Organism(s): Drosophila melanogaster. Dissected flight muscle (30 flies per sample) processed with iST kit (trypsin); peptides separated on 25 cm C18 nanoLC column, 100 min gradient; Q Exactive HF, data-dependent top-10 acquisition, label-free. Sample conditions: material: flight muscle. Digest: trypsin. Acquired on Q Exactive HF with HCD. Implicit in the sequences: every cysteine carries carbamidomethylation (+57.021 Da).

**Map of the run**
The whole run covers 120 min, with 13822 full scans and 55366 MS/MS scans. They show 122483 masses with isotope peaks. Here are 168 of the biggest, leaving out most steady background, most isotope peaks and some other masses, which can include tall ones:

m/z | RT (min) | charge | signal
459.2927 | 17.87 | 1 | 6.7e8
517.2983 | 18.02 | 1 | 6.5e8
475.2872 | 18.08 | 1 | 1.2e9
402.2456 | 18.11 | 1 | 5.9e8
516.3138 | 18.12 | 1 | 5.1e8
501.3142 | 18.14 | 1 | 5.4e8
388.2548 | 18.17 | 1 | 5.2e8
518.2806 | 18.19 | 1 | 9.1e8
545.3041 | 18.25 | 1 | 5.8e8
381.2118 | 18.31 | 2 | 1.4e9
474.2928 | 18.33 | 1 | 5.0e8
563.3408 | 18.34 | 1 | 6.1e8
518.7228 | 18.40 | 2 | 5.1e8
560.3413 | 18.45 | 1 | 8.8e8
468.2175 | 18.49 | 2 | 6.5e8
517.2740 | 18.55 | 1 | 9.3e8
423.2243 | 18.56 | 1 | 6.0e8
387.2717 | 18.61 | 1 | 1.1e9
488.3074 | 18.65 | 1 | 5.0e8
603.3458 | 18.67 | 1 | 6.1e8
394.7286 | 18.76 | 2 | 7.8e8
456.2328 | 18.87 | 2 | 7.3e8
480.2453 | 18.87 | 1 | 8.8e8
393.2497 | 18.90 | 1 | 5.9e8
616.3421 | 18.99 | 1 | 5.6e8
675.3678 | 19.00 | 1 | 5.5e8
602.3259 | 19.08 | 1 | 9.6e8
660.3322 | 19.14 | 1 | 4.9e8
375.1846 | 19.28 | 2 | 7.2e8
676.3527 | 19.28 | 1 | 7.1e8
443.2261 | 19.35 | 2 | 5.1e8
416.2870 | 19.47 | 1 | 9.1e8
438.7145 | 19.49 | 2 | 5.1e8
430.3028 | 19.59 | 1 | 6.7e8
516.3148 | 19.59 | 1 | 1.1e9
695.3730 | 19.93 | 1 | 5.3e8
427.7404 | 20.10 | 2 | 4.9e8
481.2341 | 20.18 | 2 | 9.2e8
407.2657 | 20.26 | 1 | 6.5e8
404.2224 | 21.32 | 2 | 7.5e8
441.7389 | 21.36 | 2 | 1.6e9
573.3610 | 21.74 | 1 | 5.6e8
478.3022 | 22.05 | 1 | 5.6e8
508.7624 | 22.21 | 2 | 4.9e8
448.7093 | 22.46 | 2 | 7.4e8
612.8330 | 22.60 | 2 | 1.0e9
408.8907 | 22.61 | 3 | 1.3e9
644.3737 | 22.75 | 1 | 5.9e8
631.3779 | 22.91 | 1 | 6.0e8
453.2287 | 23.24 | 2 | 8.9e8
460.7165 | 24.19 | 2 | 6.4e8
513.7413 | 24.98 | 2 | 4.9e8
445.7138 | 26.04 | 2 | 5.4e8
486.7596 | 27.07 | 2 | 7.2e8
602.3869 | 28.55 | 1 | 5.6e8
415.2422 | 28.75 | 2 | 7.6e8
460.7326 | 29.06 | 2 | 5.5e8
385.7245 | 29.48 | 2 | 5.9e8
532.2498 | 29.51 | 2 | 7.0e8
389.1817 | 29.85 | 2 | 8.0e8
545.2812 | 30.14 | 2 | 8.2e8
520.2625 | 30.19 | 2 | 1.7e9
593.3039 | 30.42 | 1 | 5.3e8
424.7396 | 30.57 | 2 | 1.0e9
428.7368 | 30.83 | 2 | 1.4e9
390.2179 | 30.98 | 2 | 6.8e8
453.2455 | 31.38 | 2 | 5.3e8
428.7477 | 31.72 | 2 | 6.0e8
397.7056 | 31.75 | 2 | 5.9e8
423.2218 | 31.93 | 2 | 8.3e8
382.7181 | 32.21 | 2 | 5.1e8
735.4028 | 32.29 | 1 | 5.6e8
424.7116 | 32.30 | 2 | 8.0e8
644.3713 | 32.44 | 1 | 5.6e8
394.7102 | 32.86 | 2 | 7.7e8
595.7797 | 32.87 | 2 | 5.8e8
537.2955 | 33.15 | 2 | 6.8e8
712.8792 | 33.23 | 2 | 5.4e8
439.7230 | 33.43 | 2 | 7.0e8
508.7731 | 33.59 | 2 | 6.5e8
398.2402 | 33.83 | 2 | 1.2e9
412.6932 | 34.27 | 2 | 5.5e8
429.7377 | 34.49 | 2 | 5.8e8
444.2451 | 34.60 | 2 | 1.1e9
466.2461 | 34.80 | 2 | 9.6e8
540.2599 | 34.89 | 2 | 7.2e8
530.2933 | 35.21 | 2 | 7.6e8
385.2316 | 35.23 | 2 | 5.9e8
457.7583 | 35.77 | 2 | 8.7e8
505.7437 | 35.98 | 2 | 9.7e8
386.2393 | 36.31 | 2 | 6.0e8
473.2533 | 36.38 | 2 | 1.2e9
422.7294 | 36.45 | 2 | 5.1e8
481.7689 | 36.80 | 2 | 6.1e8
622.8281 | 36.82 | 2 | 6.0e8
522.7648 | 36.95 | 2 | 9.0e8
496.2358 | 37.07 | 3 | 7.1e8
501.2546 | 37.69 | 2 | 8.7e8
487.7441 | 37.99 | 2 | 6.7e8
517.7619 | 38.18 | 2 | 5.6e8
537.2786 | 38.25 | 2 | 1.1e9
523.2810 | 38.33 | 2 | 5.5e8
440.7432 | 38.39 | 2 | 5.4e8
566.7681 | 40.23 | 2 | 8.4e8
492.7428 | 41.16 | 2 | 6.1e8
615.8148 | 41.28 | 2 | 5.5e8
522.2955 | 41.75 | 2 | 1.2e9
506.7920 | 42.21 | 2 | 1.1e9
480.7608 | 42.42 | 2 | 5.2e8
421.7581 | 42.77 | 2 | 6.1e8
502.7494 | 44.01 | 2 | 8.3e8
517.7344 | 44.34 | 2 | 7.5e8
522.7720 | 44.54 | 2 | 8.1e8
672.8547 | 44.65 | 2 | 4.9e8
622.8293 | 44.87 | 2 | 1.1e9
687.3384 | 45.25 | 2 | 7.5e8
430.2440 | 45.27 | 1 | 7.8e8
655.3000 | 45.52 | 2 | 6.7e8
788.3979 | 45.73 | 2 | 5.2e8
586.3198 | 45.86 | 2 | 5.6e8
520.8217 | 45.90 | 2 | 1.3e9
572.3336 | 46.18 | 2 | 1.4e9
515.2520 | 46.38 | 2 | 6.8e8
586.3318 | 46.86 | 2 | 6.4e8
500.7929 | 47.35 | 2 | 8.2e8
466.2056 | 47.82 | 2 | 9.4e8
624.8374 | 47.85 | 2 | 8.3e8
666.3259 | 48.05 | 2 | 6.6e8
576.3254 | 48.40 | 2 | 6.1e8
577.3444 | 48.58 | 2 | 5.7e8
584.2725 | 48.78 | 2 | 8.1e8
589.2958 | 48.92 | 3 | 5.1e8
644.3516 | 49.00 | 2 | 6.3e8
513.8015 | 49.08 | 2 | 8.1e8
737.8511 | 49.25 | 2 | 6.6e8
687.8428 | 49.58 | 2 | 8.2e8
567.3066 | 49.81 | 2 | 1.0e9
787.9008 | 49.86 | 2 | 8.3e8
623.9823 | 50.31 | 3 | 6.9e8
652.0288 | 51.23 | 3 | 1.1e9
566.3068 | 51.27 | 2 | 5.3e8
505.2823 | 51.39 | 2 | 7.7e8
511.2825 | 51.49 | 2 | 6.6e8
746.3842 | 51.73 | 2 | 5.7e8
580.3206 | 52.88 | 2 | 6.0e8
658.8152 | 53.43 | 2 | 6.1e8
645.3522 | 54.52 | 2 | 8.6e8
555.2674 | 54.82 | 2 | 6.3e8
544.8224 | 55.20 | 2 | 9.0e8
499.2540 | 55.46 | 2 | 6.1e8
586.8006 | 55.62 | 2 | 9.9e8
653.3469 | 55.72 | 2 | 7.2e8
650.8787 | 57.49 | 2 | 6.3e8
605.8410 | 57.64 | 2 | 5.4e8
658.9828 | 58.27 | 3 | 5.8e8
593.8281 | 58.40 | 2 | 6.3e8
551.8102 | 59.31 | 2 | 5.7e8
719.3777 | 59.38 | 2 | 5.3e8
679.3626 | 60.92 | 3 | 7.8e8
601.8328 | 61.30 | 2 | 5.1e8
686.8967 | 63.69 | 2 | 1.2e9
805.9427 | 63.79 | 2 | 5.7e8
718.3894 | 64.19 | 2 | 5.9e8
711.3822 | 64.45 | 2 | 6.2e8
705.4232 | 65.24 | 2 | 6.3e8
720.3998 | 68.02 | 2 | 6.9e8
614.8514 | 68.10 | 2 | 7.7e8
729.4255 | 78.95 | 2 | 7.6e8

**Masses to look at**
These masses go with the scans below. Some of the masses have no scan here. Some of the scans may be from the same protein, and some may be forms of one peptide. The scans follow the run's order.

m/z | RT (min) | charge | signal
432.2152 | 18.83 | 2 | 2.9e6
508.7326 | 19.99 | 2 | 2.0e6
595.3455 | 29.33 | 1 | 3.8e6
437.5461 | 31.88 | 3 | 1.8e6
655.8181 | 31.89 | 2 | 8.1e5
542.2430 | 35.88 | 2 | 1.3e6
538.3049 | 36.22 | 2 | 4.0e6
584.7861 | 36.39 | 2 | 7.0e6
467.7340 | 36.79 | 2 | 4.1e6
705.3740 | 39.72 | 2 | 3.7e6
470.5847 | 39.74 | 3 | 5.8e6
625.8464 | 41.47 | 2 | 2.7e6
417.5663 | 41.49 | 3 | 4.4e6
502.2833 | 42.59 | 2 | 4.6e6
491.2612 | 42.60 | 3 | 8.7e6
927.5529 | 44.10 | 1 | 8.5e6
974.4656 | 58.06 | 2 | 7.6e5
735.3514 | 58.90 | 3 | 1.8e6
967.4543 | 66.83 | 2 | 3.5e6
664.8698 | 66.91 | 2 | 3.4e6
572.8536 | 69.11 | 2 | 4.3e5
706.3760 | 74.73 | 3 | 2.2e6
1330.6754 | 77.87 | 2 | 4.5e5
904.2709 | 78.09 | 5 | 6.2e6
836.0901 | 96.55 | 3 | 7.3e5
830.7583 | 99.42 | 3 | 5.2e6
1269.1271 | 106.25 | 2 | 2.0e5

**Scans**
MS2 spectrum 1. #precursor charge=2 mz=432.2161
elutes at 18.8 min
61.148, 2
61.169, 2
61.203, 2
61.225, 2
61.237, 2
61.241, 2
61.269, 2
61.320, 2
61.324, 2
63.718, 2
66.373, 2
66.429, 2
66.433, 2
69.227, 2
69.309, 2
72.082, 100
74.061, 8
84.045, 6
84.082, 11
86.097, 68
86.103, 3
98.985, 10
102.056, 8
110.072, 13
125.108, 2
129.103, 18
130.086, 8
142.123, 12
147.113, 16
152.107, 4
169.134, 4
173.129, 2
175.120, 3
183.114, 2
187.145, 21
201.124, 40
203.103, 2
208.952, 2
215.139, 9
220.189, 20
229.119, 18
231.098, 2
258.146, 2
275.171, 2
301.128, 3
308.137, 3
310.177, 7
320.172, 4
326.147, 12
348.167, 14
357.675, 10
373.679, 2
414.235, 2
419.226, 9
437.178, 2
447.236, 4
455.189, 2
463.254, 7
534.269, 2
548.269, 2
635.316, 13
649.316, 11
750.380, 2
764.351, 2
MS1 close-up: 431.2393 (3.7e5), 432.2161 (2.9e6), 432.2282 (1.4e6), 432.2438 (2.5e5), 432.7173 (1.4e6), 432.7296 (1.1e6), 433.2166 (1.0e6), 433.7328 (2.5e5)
Marked peaks: {"y1 +K": 147.11, "y2 +Y": 310.18, "y3 +H": 447.24, "y4 +S": 534.27, "y5 +T": 635.32, "b2 +VE": 229.12, "y1-H2O": 129.10, "y1-NH3": 130.09, "y6-H2O²⁺": 373.68, "a2": 201.12, "internal-ET-CO": 203.10, "internal-ET": 231.10, "internal-HY": 301.13, "internal-TSH-H2O": 308.14, "internal-TSH": 326.15, "internal-ETSH": 455.19, "immonium V": 72.08, "immonium T": 74.06, "immonium E-H2O": 84.05, "immonium K-NH3": 84.08, "immonium E": 102.06, "immonium H": 110.07}
Likeliest peptide: VETSHYK, probability 0.99

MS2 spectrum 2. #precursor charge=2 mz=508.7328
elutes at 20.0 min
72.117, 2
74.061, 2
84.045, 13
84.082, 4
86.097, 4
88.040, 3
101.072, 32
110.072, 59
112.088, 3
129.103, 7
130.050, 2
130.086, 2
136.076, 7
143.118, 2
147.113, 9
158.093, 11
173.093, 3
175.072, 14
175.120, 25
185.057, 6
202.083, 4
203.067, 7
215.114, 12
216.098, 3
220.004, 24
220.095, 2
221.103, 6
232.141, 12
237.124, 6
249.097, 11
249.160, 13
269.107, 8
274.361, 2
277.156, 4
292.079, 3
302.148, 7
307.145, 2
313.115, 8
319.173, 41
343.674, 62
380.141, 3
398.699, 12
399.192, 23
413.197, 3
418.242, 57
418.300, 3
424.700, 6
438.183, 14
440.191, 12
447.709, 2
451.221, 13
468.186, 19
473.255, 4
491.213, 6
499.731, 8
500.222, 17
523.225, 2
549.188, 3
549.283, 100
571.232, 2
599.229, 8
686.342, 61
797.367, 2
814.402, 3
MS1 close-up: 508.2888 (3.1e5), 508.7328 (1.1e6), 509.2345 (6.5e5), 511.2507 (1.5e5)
Marked peaks: {"y1 +R": 175.12, "y2 +G": 232.14, "y3 +S": 319.17, "y4 +V": 418.24, "y5 +M": 549.28, "y6 +H": 686.34, "y6²⁺": 343.67, "y7 +Q": 814.40, "y8²⁺ +S": 451.22, "b2 +DS": 203.07, "b4 +QH": 468.19, "b5 +M": 599.23, "y1-NH3": 158.09, "y2-NH3": 215.11, "y3-NH3": 302.15, "y7-NH3": 797.37, "y7-H2O²⁺": 398.70, "y7-NH3²⁺": 399.19, "b2-H2O": 185.06, "b3-H2O": 313.12, "a1": 88.04, "a2": 175.07, "a4": 440.19, "a5": 571.23, "parent-H2O²⁺": 499.73, "parent-NH3²⁺": 500.22, "internal-SQ": 216.10, "internal-HM": 269.11, "immonium Q-NH3": 84.05, "immonium Q": 101.07, "immonium H": 110.07, "immonium R-NH3": 112.09}
Likeliest peptide: DSQHMVSGR, probability 0.99

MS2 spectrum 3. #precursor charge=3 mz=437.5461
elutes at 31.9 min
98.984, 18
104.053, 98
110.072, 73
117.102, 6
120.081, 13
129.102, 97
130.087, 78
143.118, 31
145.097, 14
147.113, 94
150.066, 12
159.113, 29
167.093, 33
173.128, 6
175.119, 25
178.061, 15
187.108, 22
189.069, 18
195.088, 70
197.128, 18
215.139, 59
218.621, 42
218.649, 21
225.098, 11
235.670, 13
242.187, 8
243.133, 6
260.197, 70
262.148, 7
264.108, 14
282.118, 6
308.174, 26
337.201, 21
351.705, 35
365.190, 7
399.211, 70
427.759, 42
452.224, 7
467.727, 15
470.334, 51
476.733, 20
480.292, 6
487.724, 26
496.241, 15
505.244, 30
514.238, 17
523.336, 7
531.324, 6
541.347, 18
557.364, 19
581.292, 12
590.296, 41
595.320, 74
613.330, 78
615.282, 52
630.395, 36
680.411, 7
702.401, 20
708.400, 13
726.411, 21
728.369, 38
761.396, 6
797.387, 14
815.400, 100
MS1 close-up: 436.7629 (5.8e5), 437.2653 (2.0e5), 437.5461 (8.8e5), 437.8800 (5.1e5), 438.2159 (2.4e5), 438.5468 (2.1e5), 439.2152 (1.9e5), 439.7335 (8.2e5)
Marked peaks: {"y1 +R": 175.12, "y2 +S": 262.15, "y3 +H": 399.21, "y4 +D": 514.24, "y5 +T": 615.28, "y6 +I": 728.37, "y7 +S": 815.40, "y8²⁺ +H": 476.73, "y9²⁺ +G": 505.24, "y11²⁺ +GI": 590.30, "b2 +MG": 189.07, "b5 +IGH": 496.24, "b8 +SIT": 797.39, "y8-H2O²⁺": 467.73, "y11-H2O²⁺": 581.29, "internal-GHS-H2O": 264.11, "internal-GHS": 282.12, "internal-IGH": 308.17, "internal-GIGH": 365.19, "immonium M": 104.05, "immonium H": 110.07}
Likeliest peptide: MGIGHSITDHSR, probability 0.99

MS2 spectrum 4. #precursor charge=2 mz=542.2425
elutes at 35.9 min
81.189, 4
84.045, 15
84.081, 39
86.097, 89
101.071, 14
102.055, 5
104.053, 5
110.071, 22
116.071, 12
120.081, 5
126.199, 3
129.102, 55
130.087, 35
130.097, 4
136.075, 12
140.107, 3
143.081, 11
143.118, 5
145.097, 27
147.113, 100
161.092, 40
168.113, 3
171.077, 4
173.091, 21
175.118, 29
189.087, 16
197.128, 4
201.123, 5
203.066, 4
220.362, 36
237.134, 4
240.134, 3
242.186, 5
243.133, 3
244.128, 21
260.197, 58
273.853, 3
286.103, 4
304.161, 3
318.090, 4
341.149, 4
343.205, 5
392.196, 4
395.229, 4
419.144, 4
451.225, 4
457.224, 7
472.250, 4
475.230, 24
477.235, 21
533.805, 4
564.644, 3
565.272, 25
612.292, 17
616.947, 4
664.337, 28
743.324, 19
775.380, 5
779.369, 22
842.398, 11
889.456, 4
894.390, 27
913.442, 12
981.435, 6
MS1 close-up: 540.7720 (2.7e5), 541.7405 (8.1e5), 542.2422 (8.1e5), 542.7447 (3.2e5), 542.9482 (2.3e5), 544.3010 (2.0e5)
Marked peaks: {"y1 +R": 175.12, "y2 +E": 304.16, "y3 +F": 451.23, "y4 +N": 565.27, "y5 +V": 664.34, "y6 +D": 779.37, "y7 +D": 894.39, "y8 +S": 981.44, "b2 +TS": 189.09, "b4 +DD": 419.14, "b2-H2O": 171.08, "b3-H2O": 286.10, "a2": 161.09, "internal-SDD": 318.09, "immonium E-H2O": 84.05, "immonium E": 102.06, "immonium F": 120.08}
Likeliest peptide: TSDDVNFER via the M+1 peak, probability 0.99

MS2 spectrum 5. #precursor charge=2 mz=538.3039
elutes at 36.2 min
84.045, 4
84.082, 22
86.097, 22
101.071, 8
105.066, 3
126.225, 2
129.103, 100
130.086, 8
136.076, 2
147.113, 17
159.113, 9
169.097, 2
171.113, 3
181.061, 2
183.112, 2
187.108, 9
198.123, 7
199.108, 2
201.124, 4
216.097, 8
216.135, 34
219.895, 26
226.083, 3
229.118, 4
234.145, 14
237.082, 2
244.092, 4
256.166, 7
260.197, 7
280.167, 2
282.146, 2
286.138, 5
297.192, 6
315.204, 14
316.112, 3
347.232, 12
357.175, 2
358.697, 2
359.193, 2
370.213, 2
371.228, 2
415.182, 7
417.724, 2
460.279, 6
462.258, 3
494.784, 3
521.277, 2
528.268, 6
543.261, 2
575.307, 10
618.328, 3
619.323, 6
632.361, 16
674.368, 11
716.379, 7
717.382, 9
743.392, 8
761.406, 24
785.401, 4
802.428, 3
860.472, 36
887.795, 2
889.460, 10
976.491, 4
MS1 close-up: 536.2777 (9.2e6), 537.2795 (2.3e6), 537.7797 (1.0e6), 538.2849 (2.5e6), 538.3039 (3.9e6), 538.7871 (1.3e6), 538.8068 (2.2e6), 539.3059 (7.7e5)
Marked peaks: {"y1 +K": 147.11, "y2 +S": 234.15, "y3 +L": 347.23, "y4 +D": 462.26, "y6 +GL": 632.36, "y7 +E": 761.41, "y8 +V": 860.47, "y9²⁺ +K": 494.78, "b2 +SK": 216.14, "b3 +V": 315.20, "y1-H2O": 129.10, "y1-NH3": 130.09, "y7-H2O": 743.39, "b2-H2O": 198.12, "b2-NH3": 199.11, "b3-H2O": 297.19, "internal-VEG": 286.14, "internal-EGLD": 415.18, "immonium E-H2O": 84.05, "immonium K-NH3": 84.08, "immonium L/I": 86.10}
Likeliest peptide: SKVEGLDLSK, probability 0.99

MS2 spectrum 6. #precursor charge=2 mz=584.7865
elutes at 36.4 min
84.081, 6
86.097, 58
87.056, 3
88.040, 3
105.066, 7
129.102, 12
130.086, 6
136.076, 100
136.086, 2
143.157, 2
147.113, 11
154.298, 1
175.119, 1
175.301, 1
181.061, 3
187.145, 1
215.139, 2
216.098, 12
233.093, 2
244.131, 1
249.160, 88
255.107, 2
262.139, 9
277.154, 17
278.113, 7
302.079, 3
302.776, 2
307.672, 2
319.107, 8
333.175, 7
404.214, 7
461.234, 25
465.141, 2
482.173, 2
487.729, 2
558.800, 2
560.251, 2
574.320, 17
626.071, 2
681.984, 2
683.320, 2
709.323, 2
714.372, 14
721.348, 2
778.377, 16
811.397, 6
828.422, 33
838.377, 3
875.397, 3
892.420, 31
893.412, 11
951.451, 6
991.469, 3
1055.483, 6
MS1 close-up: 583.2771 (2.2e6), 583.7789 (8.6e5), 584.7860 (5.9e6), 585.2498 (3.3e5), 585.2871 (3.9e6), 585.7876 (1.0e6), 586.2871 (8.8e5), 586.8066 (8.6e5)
Marked peaks: {"y1 +K": 147.11, "y2 +D": 262.14, "y3 +A": 333.18, "y4 +A": 404.21, "y5 +G": 461.23, "y6 +I": 574.32, "y7 +M[Oxidation]": 721.35, "y8 +G": 778.38, "y9 +N": 892.42, "y10 +Y": 1055.48, "b2 +LY": 277.15, "y1-H2O": 129.10, "y1-NH3": 130.09, "y2-H2O": 244.13, "y9-CH4SO": 828.42, "y9-NH3": 875.40, "a2": 249.16, "internal-YN": 278.11, "internal-NGM[Oxidation]": 319.11, "internal-YNGM[Oxidation]": 482.17, "immonium K-NH3": 84.08, "immonium L/I": 86.10, "immonium N": 87.06, "immonium D": 88.04, "immonium Y": 136.08}
Likeliest peptide: LYNGM[Oxidation]IGAADK, probability 0.99

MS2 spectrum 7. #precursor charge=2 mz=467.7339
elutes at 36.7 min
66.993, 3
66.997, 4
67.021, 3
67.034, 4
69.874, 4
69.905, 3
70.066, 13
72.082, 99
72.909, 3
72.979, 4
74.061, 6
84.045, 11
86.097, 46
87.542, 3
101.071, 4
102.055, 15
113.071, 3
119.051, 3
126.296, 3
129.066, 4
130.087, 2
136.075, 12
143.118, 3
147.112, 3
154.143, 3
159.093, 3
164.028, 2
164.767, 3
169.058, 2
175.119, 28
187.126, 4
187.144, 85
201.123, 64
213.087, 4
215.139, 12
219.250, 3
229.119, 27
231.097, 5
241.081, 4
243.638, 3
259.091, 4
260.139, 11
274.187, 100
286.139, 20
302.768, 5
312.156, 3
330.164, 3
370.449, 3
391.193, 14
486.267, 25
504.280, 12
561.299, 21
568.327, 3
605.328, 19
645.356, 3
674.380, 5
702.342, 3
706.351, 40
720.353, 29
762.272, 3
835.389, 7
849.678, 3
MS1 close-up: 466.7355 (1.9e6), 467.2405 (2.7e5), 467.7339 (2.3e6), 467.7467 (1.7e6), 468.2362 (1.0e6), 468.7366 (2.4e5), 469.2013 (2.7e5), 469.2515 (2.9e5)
Marked peaks: {"y1 +R": 175.12, "y2 +V": 274.19, "y4 +PD": 486.27, "y4²⁺": 243.64, "y6 +GY": 706.35, "y7 +E": 835.39, "b2 +VE": 229.12, "b3 +G": 286.14, "a2": 201.12, "internal-PD": 213.09, "internal-PDV": 312.16, "immonium P": 70.07, "immonium V": 72.08, "immonium E-H2O": 84.05, "immonium E": 102.06, "immonium Y": 136.08}
Likeliest peptide: VEGYPDVR, probability 0.99

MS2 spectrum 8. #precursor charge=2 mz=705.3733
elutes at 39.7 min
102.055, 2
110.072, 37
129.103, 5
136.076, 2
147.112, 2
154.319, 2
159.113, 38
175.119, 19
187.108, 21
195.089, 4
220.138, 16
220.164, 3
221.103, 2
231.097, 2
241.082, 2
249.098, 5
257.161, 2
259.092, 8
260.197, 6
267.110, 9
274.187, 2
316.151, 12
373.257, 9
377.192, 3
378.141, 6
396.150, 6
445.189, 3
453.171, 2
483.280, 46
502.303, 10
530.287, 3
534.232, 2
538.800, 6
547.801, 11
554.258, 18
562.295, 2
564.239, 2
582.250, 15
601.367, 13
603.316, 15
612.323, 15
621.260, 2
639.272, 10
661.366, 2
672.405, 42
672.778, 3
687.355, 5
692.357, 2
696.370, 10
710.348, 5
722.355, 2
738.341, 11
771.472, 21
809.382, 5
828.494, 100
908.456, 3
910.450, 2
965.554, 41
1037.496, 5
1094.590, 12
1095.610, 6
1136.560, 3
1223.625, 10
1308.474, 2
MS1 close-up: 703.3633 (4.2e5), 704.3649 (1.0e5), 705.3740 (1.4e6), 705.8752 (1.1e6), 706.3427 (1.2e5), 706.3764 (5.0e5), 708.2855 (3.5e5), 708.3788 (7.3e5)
Marked peaks: {"y1 +R": 175.12, "y2 +V": 274.19, "y3 +V": 373.26, "y4 +E": 502.30, "y5 +V": 601.37, "y6 +A": 672.41, "y7 +V": 771.47, "y8 +G": 828.49, "y9 +H": 965.55, "y9²⁺": 483.28, "y10 +E": 1094.59, "y10²⁺": 547.80, "y11²⁺ +E": 612.32, "b2 +SV": 187.11, "b3 +E": 316.15, "b4 +E": 445.19, "b5 +H": 582.25, "b6 +G": 639.27, "b7 +V": 738.34, "b8 +A": 809.38, "b9 +V": 908.46, "b10 +E": 1037.50, "b11 +V": 1136.56, "y2-NH3": 257.16, "y10-H2O²⁺": 538.80, "y11-H2O²⁺": 603.32, "b5-H2O": 564.24, "b6-H2O": 621.26, "a2": 159.11, "a5": 554.26, "a7": 710.35, "parent-H2O²⁺": 696.37, "internal-HG": 195.09, "internal-EE-CO": 231.10, "internal-EE-H2O": 241.08, "internal-EH-H2O": 249.10, "internal-EE": 259.09, "internal-EH": 267.11, "internal-EEH-H2O": 378.14, "internal-EEH": 396.15, "internal-EEHG": 453.17, "immonium E": 102.06, "immonium H": 110.07}
Likeliest peptide: SVEEHGVAVEVVR, probability 0.99

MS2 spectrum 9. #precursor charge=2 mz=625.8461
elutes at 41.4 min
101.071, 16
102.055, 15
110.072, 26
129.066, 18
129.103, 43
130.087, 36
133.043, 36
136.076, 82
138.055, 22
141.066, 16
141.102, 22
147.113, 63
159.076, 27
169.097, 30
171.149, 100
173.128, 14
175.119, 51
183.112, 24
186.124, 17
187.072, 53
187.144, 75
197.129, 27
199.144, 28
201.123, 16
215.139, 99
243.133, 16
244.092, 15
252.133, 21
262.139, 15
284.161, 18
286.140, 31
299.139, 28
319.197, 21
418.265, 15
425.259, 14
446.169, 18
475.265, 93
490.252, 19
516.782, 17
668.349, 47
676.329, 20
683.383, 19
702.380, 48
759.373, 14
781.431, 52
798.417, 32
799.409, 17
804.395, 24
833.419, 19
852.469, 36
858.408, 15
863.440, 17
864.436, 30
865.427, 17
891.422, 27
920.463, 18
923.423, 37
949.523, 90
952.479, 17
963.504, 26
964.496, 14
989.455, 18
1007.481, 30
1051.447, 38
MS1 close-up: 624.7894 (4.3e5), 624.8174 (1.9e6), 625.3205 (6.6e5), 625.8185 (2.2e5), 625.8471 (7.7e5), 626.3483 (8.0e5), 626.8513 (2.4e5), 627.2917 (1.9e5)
Marked peaks: {"y1 +R": 175.12, "y3 +HI": 425.26, "y5 +NE": 668.35, "y6 +I": 781.43, "y7 +A": 852.47, "y8 +P": 949.52, "y8²⁺": 475.27, "b2 +LS": 201.12, "y9-H2O²⁺": 516.78, "b2-H2O": 183.11, "b3-H2O": 284.16, "a2": 173.13, "internal-STP": 286.14, "immonium E": 102.06, "immonium H": 110.07}
Likeliest peptide: LSTPAINEHIR, probability 0.99

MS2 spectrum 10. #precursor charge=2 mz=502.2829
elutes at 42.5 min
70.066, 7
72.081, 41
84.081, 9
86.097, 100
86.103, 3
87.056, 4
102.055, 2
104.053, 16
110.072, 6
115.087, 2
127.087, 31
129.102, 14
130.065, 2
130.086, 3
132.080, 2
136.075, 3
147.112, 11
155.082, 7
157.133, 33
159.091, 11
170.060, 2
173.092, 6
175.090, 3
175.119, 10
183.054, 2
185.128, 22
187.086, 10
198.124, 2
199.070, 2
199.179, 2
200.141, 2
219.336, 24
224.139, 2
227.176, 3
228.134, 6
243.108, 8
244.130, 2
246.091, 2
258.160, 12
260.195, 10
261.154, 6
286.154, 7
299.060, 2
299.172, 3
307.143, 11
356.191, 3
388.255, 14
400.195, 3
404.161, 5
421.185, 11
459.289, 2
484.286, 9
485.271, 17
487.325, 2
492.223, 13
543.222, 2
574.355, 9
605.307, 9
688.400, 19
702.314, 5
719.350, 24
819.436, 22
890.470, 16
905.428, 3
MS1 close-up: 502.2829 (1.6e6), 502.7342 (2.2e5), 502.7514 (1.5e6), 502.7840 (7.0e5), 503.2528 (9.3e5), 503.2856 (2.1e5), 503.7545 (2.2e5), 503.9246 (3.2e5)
Marked peaks: {"y1 +K": 147.11, "y2 +I": 260.20, "y4 +GA": 388.26, "y5 +V": 487.33, "y6 +S": 574.36, "y7 +N": 688.40, "y8 +M": 819.44, "y9 +A": 890.47, "b2 +IA": 185.13, "y1-H2O": 129.10, "y1-NH3": 130.09, "a2": 157.13, "internal-VGA": 228.13, "internal-SVG": 244.13, "internal-MN": 246.09, "internal-AMNS": 404.16, "immonium V": 72.08, "immonium K-NH3": 84.08, "immonium L/I": 86.10, "immonium N": 87.06, "immonium M": 104.05}
Likeliest peptide: IAMNSVGAIK, probability 0.99
Likely interfering peptide: VWNLANCK (2+, m/z 502.75): b2 286.15, y2 307.14, b3 400.20, y3 421.19, y4 492.22, y5 605.31, y6 719.35, y7 905.43

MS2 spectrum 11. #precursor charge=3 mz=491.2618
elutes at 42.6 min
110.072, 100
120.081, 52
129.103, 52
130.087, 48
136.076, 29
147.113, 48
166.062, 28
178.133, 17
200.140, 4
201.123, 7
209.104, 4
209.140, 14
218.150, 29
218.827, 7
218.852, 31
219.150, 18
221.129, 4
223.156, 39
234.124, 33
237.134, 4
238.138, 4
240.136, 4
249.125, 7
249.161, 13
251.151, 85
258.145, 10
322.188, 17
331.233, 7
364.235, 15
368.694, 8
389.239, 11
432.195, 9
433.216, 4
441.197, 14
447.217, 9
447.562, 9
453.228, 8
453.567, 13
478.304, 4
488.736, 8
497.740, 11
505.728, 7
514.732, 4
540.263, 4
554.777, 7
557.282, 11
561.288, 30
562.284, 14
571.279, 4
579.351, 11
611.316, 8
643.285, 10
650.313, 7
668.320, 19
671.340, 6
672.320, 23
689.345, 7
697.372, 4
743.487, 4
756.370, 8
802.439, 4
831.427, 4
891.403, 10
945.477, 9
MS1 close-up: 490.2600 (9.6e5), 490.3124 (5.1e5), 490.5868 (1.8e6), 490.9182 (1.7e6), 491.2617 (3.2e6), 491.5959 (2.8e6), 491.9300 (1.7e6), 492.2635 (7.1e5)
Marked peaks: {"y1 +K": 147.11, "y2 +A": 218.15, "y3 +I": 331.23, "y4 +F": 478.30, "y5 +T": 579.35, "y8 +NDH": 945.48, "y9²⁺ +Y": 554.78, "y10²⁺ +I": 611.32, "y11³⁺ +H": 453.57, "b2 +LH": 251.15, "b3 +I": 364.24, "b6 +YND": 756.37, "b7²⁺ +H": 447.22, "b8²⁺ +T": 497.74, "b9²⁺ +F": 571.28, "y1-H2O": 129.10, "y1-NH3": 130.09, "y2-H2O": 200.14, "y2-NH3": 201.12, "y11-NH3²⁺": 671.34, "b8-H2O²⁺": 488.74, "a2": 223.16, "internal-TF-CO": 221.13, "internal-TF": 249.13, "immonium H": 110.07, "immonium F": 120.08, "immonium Y": 136.08}
Likeliest peptide: LHIYNDHTFIAK, probability 0.99

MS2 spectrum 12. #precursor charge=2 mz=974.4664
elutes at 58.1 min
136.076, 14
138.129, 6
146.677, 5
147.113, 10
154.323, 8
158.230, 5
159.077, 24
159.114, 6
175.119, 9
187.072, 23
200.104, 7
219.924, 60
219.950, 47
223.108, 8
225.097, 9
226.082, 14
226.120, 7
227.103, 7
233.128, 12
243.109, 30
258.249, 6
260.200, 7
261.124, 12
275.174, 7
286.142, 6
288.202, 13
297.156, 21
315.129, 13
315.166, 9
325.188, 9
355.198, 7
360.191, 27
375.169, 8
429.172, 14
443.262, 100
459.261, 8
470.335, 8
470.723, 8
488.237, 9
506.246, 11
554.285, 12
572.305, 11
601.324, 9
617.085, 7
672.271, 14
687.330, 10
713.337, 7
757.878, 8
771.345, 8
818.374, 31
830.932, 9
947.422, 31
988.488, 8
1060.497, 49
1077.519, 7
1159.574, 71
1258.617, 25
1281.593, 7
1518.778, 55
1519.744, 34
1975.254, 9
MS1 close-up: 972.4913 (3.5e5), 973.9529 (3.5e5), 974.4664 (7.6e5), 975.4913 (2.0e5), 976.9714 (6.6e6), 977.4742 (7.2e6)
Marked peaks: {"y1 +K": 147.11, "y2 +Q": 275.17, "y4 +PA": 443.26, "y5 +E": 572.31, "y6 +D": 687.33, "y7 +M": 818.37, "y8 +E": 947.42, "y9 +I": 1060.50, "y10 +V": 1159.57, "y11 +V": 1258.62, "y13 +PY": 1518.78, "b2 +DA": 187.07, "b3 +Q": 315.13, "b4 +N": 429.17, "y5-H2O": 554.29, "b6-NH3": 672.27, "b7-NH3": 771.35, "a2": 159.08, "internal-AQ": 200.10, "internal-EP": 227.10, "internal-PY-CO": 233.13, "internal-QN": 243.11, "internal-PY": 261.12, "internal-PAQ": 297.16, "internal-PYV": 360.19, "internal-NPY": 375.17, "internal-PYVV": 459.26, "immonium Y": 136.08}
Likeliest peptide: DAQNPYVVIEMDEPAQK via the M+1 peak, probability 0.99

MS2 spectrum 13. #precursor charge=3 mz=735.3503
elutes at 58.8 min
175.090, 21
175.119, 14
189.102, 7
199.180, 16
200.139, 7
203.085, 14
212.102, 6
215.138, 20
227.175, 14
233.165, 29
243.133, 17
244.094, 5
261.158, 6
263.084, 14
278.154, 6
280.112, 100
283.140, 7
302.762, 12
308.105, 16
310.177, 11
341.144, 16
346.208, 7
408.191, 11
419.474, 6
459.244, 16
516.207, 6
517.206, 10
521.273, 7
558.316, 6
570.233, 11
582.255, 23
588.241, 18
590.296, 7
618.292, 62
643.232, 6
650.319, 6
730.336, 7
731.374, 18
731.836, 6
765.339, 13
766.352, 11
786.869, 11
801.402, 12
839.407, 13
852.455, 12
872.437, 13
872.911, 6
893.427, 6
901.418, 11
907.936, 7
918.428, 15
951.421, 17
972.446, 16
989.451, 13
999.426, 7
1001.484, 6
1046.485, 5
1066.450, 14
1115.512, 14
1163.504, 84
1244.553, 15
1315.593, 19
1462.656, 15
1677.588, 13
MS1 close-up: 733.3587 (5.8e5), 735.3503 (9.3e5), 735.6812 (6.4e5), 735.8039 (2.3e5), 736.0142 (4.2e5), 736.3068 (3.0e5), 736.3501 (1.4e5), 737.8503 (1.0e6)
Marked peaks: {"y1 +R": 175.12, "y3 +HF": 459.24, "y4 +V": 558.32, "y6 +NE": 801.40, "y7 +A": 872.44, "y8 +E": 1001.48, "y9 +N": 1115.51, "y10 +E": 1244.55, "y11 +A": 1315.59, "y12 +F": 1462.66, "y12²⁺": 731.84, "y15²⁺ +PGQ": 872.91, "y16²⁺ +G": 901.42, "b2 +AM": 203.09, "y13-H2O²⁺": 786.87, "a2": 175.09, "internal-GPG": 212.10, "internal-PGQ": 283.14}
Likeliest peptide: AMLSGPGQFAENEANEVHFR, probability 0.90

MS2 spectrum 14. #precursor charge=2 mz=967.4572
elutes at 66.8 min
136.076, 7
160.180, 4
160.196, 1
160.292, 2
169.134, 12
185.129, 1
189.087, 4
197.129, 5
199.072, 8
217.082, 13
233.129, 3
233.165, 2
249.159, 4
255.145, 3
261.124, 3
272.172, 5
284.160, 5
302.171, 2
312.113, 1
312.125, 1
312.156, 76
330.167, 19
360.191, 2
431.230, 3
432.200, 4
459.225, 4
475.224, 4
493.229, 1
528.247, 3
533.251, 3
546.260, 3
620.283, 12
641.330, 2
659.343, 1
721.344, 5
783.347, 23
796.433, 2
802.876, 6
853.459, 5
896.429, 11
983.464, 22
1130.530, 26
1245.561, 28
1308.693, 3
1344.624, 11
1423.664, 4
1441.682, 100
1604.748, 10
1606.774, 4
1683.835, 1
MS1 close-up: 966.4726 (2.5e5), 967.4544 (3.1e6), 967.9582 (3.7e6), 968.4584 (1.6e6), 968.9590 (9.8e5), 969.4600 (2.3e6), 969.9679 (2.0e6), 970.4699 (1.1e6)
Marked peaks: {"y2 +PR": 272.17, "y3 +C": 432.20, "y4 +T": 533.25, "y5 +S": 620.28, "y6 +Y": 783.35, "y7 +I": 896.43, "y8 +S": 983.46, "y9 +F": 1130.53, "y10 +D": 1245.56, "y11 +V": 1344.62, "y12 +P": 1441.68, "y12²⁺": 721.34, "y13 +Y": 1604.75, "y13²⁺": 802.88, "b2 +DT": 217.08, "b3 +I": 330.17, "b4 +Y": 493.23, "y2-NH3": 255.15, "y12-H2O": 1423.66, "b2-H2O": 199.07, "b3-H2O": 312.16, "b4-H2O": 475.22, "a2": 189.09, "a3": 302.17, "internal-PV-CO": 169.13, "internal-PV": 197.13, "internal-YP-CO": 233.13, "internal-YP": 261.12, "internal-YPV": 360.19, "internal-PVDF": 459.23, "internal-PVDFS": 546.26, "internal-PVDFSI": 659.34, "immonium Y": 136.08}
Likeliest peptide: DTIYPVDFSIYSTCPR, probability 0.99

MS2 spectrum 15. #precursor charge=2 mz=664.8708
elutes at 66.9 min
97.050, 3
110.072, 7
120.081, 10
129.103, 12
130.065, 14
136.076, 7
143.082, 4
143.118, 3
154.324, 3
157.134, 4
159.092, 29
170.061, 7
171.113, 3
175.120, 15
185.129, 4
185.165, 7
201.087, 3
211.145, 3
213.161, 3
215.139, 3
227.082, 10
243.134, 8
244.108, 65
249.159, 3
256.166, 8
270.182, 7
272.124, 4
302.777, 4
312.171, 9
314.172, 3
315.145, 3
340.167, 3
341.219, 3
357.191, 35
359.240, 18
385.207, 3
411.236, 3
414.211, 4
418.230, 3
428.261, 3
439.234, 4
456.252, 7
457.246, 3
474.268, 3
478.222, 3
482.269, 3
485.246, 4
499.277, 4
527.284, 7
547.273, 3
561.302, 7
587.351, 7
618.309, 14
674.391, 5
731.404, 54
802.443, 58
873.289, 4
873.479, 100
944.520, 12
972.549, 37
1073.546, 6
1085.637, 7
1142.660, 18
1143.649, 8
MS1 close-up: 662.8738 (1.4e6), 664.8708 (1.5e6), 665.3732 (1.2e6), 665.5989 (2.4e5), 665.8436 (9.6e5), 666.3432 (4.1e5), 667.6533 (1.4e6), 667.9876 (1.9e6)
Marked peaks: {"y1 +R": 175.12, "y3 +LA": 359.24, "y4 +D": 474.27, "y5 +S": 561.30, "y6 +L": 674.39, "y7 +G": 731.40, "y8 +A": 802.44, "y9 +A": 873.48, "y10 +V": 972.55, "y11 +L": 1085.64, "y12 +G": 1142.66, "b2 +WG": 244.11, "b3 +L": 357.19, "y4-NH3": 457.25, "internal-AA": 143.08, "internal-GL-CO": 143.12, "internal-LA-CO": 157.13, "internal-GL": 171.11, "internal-LA": 185.13, "internal-LV-CO": 185.17, "internal-LV": 213.16, "internal-GLV": 270.18, "internal-GLVA": 341.22, "immonium W": 159.09}
Likeliest peptide: WGLVAAGLSDLAR, probability 0.99

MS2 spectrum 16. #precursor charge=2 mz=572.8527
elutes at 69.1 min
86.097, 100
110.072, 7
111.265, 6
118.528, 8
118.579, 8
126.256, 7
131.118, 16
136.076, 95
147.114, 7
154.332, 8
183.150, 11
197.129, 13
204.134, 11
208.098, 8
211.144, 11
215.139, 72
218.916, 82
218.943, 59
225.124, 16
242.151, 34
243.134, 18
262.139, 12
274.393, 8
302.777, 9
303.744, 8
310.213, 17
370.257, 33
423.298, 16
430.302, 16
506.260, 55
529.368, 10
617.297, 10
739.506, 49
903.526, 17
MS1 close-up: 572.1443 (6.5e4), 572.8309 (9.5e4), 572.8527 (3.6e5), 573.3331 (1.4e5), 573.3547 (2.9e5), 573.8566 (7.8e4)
Marked peaks: {"y1 +K": 147.11, "y2 +G": 204.13, "y4 +LL": 430.30, "y5 +V": 529.37, "y7 +PL": 739.51, "y7²⁺": 370.26, "b2 +EL": 243.13, "b2-H2O": 225.12, "a2": 215.14, "internal-PL-CO": 183.15, "internal-PL": 211.14, "internal-PLV": 310.21, "internal-PLVL": 423.30, "immonium L/I": 86.10, "immonium Y": 136.08}
Likeliest peptide: ELYPLVLLGK, probability 0.99

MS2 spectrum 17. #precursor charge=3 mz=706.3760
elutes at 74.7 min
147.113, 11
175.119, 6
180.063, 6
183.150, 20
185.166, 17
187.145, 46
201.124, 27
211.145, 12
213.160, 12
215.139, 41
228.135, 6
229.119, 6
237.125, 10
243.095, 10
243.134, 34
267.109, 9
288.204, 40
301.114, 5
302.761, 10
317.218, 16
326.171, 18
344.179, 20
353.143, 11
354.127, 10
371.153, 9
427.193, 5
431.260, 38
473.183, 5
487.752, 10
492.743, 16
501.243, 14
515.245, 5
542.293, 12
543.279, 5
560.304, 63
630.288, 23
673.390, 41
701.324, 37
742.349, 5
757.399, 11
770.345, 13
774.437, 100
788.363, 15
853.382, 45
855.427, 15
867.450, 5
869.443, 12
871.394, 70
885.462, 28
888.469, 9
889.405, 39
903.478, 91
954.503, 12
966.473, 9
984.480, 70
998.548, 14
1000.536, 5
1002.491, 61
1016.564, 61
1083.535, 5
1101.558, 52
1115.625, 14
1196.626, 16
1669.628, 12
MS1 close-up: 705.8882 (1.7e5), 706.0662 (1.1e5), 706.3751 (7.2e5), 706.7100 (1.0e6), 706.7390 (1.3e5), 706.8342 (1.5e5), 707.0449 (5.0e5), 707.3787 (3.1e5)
Marked peaks: {"y1 +K": 147.11, "y3 +GI": 317.22, "y4 +N": 431.26, "y5 +E": 560.30, "y6 +I": 673.39, "y7 +T": 774.44, "y8 +E": 903.48, "y9 +L": 1016.56, "y10 +V": 1115.63, "b4": 501.24, "b5 +E": 630.29, "b6 +A": 701.32, "b7 +S": 788.36, "b8 +T": 889.41, "b9 +L": 1002.49, "b10 +V": 1101.56, "y5-H2O": 542.29, "y5-NH3": 543.28, "y8-H2O": 885.46, "y9-H2O": 998.55, "b7-H2O": 770.35, "b8-H2O": 871.39, "b9-H2O": 984.48, "b9-H2O²⁺": 492.74, "b11-H2O": 1196.63, "a2": 237.13, "internal-LV-CO": 185.17, "internal-TL-CO": 187.15, "internal-LV": 213.16, "internal-TL": 215.14, "internal-LE": 243.13, "internal-HE": 267.11, "internal-ENG": 301.11, "internal-LET-H2O": 326.17, "internal-LET": 344.18}
Likeliest peptide: TYVHEASTLVLETIENGIK, probability 0.99

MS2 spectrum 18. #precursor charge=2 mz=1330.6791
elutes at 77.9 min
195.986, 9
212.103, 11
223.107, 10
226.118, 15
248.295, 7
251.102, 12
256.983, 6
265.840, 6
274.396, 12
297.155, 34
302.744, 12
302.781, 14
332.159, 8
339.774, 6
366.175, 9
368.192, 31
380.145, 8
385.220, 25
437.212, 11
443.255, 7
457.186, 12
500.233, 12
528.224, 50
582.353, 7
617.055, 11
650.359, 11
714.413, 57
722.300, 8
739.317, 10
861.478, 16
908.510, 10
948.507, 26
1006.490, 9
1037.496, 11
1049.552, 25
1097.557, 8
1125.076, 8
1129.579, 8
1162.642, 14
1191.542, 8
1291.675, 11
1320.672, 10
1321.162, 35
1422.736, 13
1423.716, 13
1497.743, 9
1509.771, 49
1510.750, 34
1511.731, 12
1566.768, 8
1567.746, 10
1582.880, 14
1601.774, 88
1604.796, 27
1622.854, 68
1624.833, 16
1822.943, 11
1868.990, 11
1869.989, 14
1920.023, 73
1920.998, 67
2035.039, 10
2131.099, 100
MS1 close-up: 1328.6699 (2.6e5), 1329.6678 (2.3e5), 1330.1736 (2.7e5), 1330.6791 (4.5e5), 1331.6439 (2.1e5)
Marked peaks: {"y6": 714.41, "y7 +F": 861.48, "y8 +S": 948.51, "y9 +T": 1049.55, "y10 +L": 1162.64, "y11 +E": 1291.68, "y12 +M": 1422.74, "y13 +S": 1509.77, "y14 +L": 1622.85, "y16 +TV": 1822.94, "y17 +P": 1920.02, "y19 +PN": 2131.10, "b3 +APQ": 297.16, "b4 +A": 368.19, "b5 +C": 528.22, "b7 +PN": 739.32, "b7-NH3": 722.30, "parent-H2O²⁺": 1320.67, "parent-NH3²⁺": 1321.16, "internal-PN": 212.10, "internal-PQ": 226.12, "internal-SFP": 332.16, "internal-PQAC": 457.19}
Likeliest peptide: APQACPNPTVLSMELTSFPVLTER via the M+2 peak, probability 0.99

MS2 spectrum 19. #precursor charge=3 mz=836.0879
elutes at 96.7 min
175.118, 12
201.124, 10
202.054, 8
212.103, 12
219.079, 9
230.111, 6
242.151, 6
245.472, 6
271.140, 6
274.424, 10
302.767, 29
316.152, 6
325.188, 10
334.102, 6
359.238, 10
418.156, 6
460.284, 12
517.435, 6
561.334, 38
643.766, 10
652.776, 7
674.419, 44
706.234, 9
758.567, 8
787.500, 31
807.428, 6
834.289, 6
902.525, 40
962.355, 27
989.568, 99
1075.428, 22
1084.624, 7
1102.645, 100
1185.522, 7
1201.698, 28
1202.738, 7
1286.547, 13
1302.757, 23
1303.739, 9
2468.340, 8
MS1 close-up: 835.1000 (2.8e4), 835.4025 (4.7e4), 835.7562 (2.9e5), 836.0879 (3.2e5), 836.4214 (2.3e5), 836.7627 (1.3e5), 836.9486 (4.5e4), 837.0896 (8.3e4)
Marked peaks: {"y1 +R": 175.12, "y3 +AL": 359.24, "y4 +T": 460.28, "y5 +T": 561.33, "y6 +L": 674.42, "y7 +I": 787.50, "y8 +D": 902.53, "y9 +S": 989.57, "y10 +I": 1102.65, "y11 +V": 1201.70, "y12 +T": 1302.76, "b2 +AM[Oxidation]": 219.08, "b3 +D": 334.10, "b6 +QDE": 706.23, "b7 +Q": 834.29, "b8 +Q": 962.36, "b9 +L": 1075.43, "y10-H2O": 1084.62, "internal-TV": 201.12, "internal-QT-H2O": 212.10, "internal-QT": 230.11, "internal-QL": 242.15}
Likeliest peptide: AM[Oxidation]DQDEQQLQTVISDILTTALR via the M+1 peak, probability 0.99

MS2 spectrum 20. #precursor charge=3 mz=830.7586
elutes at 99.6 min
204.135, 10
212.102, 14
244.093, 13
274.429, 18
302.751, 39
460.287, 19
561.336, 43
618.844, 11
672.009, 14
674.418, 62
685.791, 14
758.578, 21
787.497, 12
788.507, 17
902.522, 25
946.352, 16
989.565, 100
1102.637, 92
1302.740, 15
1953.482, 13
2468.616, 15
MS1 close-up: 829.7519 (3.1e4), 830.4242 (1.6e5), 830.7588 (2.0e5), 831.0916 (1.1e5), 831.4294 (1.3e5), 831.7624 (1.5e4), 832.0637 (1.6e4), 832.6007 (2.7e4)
Marked peaks: {"y4": 460.29, "y5 +T": 561.34, "y6 +L": 674.42, "y7 +I": 787.50, "y8 +D": 902.52, "y9 +S": 989.57, "y10 +I": 1102.64, "y12 +TV": 1302.74, "b8": 946.35, "internal-DQ": 244.09, "y7 isotope": 788.51}
Likeliest peptide: AMDQDEQQLQTVISDILTTALR via the M+1 peak, probability 0.90

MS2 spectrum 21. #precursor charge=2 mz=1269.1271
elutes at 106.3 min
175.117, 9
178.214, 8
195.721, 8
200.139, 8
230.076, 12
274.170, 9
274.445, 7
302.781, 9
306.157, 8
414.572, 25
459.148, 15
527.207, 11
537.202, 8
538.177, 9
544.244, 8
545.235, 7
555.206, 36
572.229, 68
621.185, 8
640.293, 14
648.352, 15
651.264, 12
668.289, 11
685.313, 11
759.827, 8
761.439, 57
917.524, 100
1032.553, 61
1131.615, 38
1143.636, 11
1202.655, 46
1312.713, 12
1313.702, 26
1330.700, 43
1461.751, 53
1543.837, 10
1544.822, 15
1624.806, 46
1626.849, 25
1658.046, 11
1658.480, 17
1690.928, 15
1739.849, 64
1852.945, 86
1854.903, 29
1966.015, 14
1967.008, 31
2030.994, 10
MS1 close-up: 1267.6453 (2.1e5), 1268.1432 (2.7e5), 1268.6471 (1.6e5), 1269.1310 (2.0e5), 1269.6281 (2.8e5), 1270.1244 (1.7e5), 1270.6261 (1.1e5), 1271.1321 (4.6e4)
Marked peaks: {"y1 +R": 175.12, "y2 +M": 306.16, "y5 +TQL": 648.35, "y6 +L": 761.44, "y8 +GV": 917.52, "y9 +D": 1032.55, "y10 +V": 1131.62, "y11 +A": 1202.66, "y12 +Q": 1330.70, "y13 +M": 1461.75, "y14 +Y": 1624.81, "y15 +D": 1739.85, "y16 +L": 1852.95, "y17 +I": 1966.02, "b2 +DN": 230.08, "b4 +DN": 459.15, "b5 +L": 572.23, "b6 +I": 685.31, "y12-H2O": 1312.71, "y12-NH3": 1313.70, "b5-NH3": 555.21, "b6-NH3": 668.29, "y17 isotope": 1967.01}
Likeliest peptide: DNDNLILDYMQAVDGVLTQLMR, probability 0.99

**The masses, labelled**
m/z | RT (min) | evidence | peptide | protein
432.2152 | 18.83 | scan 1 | VETSHYK | GM13116p (Q95TV9)
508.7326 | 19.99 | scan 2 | DSQHMVSGR | GM13116p (Q95TV9)
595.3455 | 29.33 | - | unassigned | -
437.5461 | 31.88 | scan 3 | MGIGHSITDHSR | GM13116p (Q95TV9)
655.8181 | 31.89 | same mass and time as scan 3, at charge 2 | MGIGHSITDHSR | GM13116p (Q95TV9)
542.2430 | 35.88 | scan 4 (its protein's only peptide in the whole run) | TSDDVNFER via the M+1 peak | Uncharacterized protein, isoform E (B7Z0B2) (rests on one peptide)
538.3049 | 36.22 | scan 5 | SKVEGLDLSK | GM13116p (Q95TV9)
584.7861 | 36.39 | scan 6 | LYNGM[Oxidation]IGAADK | Mpc2a
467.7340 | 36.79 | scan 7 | VEGYPDVR | GM13116p (Q95TV9)
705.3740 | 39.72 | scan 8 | SVEEHGVAVEVVR | GM13116p (Q95TV9)
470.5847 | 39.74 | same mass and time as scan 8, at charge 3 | SVEEHGVAVEVVR | GM13116p (Q95TV9)
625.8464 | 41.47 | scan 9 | LSTPAINEHIR | GM13116p (Q95TV9)
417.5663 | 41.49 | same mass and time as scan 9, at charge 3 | LSTPAINEHIR | GM13116p (Q95TV9)
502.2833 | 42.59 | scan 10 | IAMNSVGAIK | GM13116p (Q95TV9)
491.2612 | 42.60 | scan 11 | LHIYNDHTFIAK | GM13116p (Q95TV9)
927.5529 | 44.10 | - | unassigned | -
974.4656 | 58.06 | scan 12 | DAQNPYVVIEMDEPAQK via the M+1 peak | GM13116p (Q95TV9)
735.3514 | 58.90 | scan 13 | AMLSGPGQFAENEANEVHFR | EloC
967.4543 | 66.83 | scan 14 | DTIYPVDFSIYSTCPR | GM13116p (Q95TV9)
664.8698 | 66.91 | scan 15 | WGLVAAGLSDLAR | Mpc2a
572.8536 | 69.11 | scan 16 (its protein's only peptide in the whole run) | ELYPLVLLGK | Uncharacterized protein, isoform E (B7Z0B2) (rests on one peptide)
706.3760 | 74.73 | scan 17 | TYVHEASTLVLETIENGIK | GM13116p (Q95TV9)
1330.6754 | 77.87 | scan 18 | APQACPNPTVLSMELTSFPVLTER via the M+2 peak | GM13116p (Q95TV9)
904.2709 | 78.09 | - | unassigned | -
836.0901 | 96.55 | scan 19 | AM[Oxidation]DQDEQQLQTVISDILTTALR via the M+1 peak | GM13116p (Q95TV9)
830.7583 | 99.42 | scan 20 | AMDQDEQQLQTVISDILTTALR via the M+1 peak | GM13116p (Q95TV9)
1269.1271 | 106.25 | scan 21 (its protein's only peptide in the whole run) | DNDNLILDYMQAVDGVLTQLMR | alpha-Man-Ib (rests on one peptide)

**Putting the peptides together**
- Scans 1, 2, 3, 5, 7, 8, 9, 10, 11, 12, 14, 17, 18, 19 and 20: 14 peptides of GM13116p (CG10737, Q95TV9). These scans cover residues 96-105, 201-213, 262-268, 293-348, 371-379, 393-409, 518-528, 791-802, 822-840, 862-873 and 915-938 of its 944 residues.
- Scans 4 and 16: 2 peptides of Uncharacterized protein, isoform E (AAF47782, B7Z0B2). These scans cover residues 309-317 and 377-386 of its 485 residues.
- Scans 6 and 15: 2 peptides of Mitochondrial pyruvate carrier (Mpc2a, Q9VHB1). These scans cover residues 31-41 and 69-81 of its 154 residues.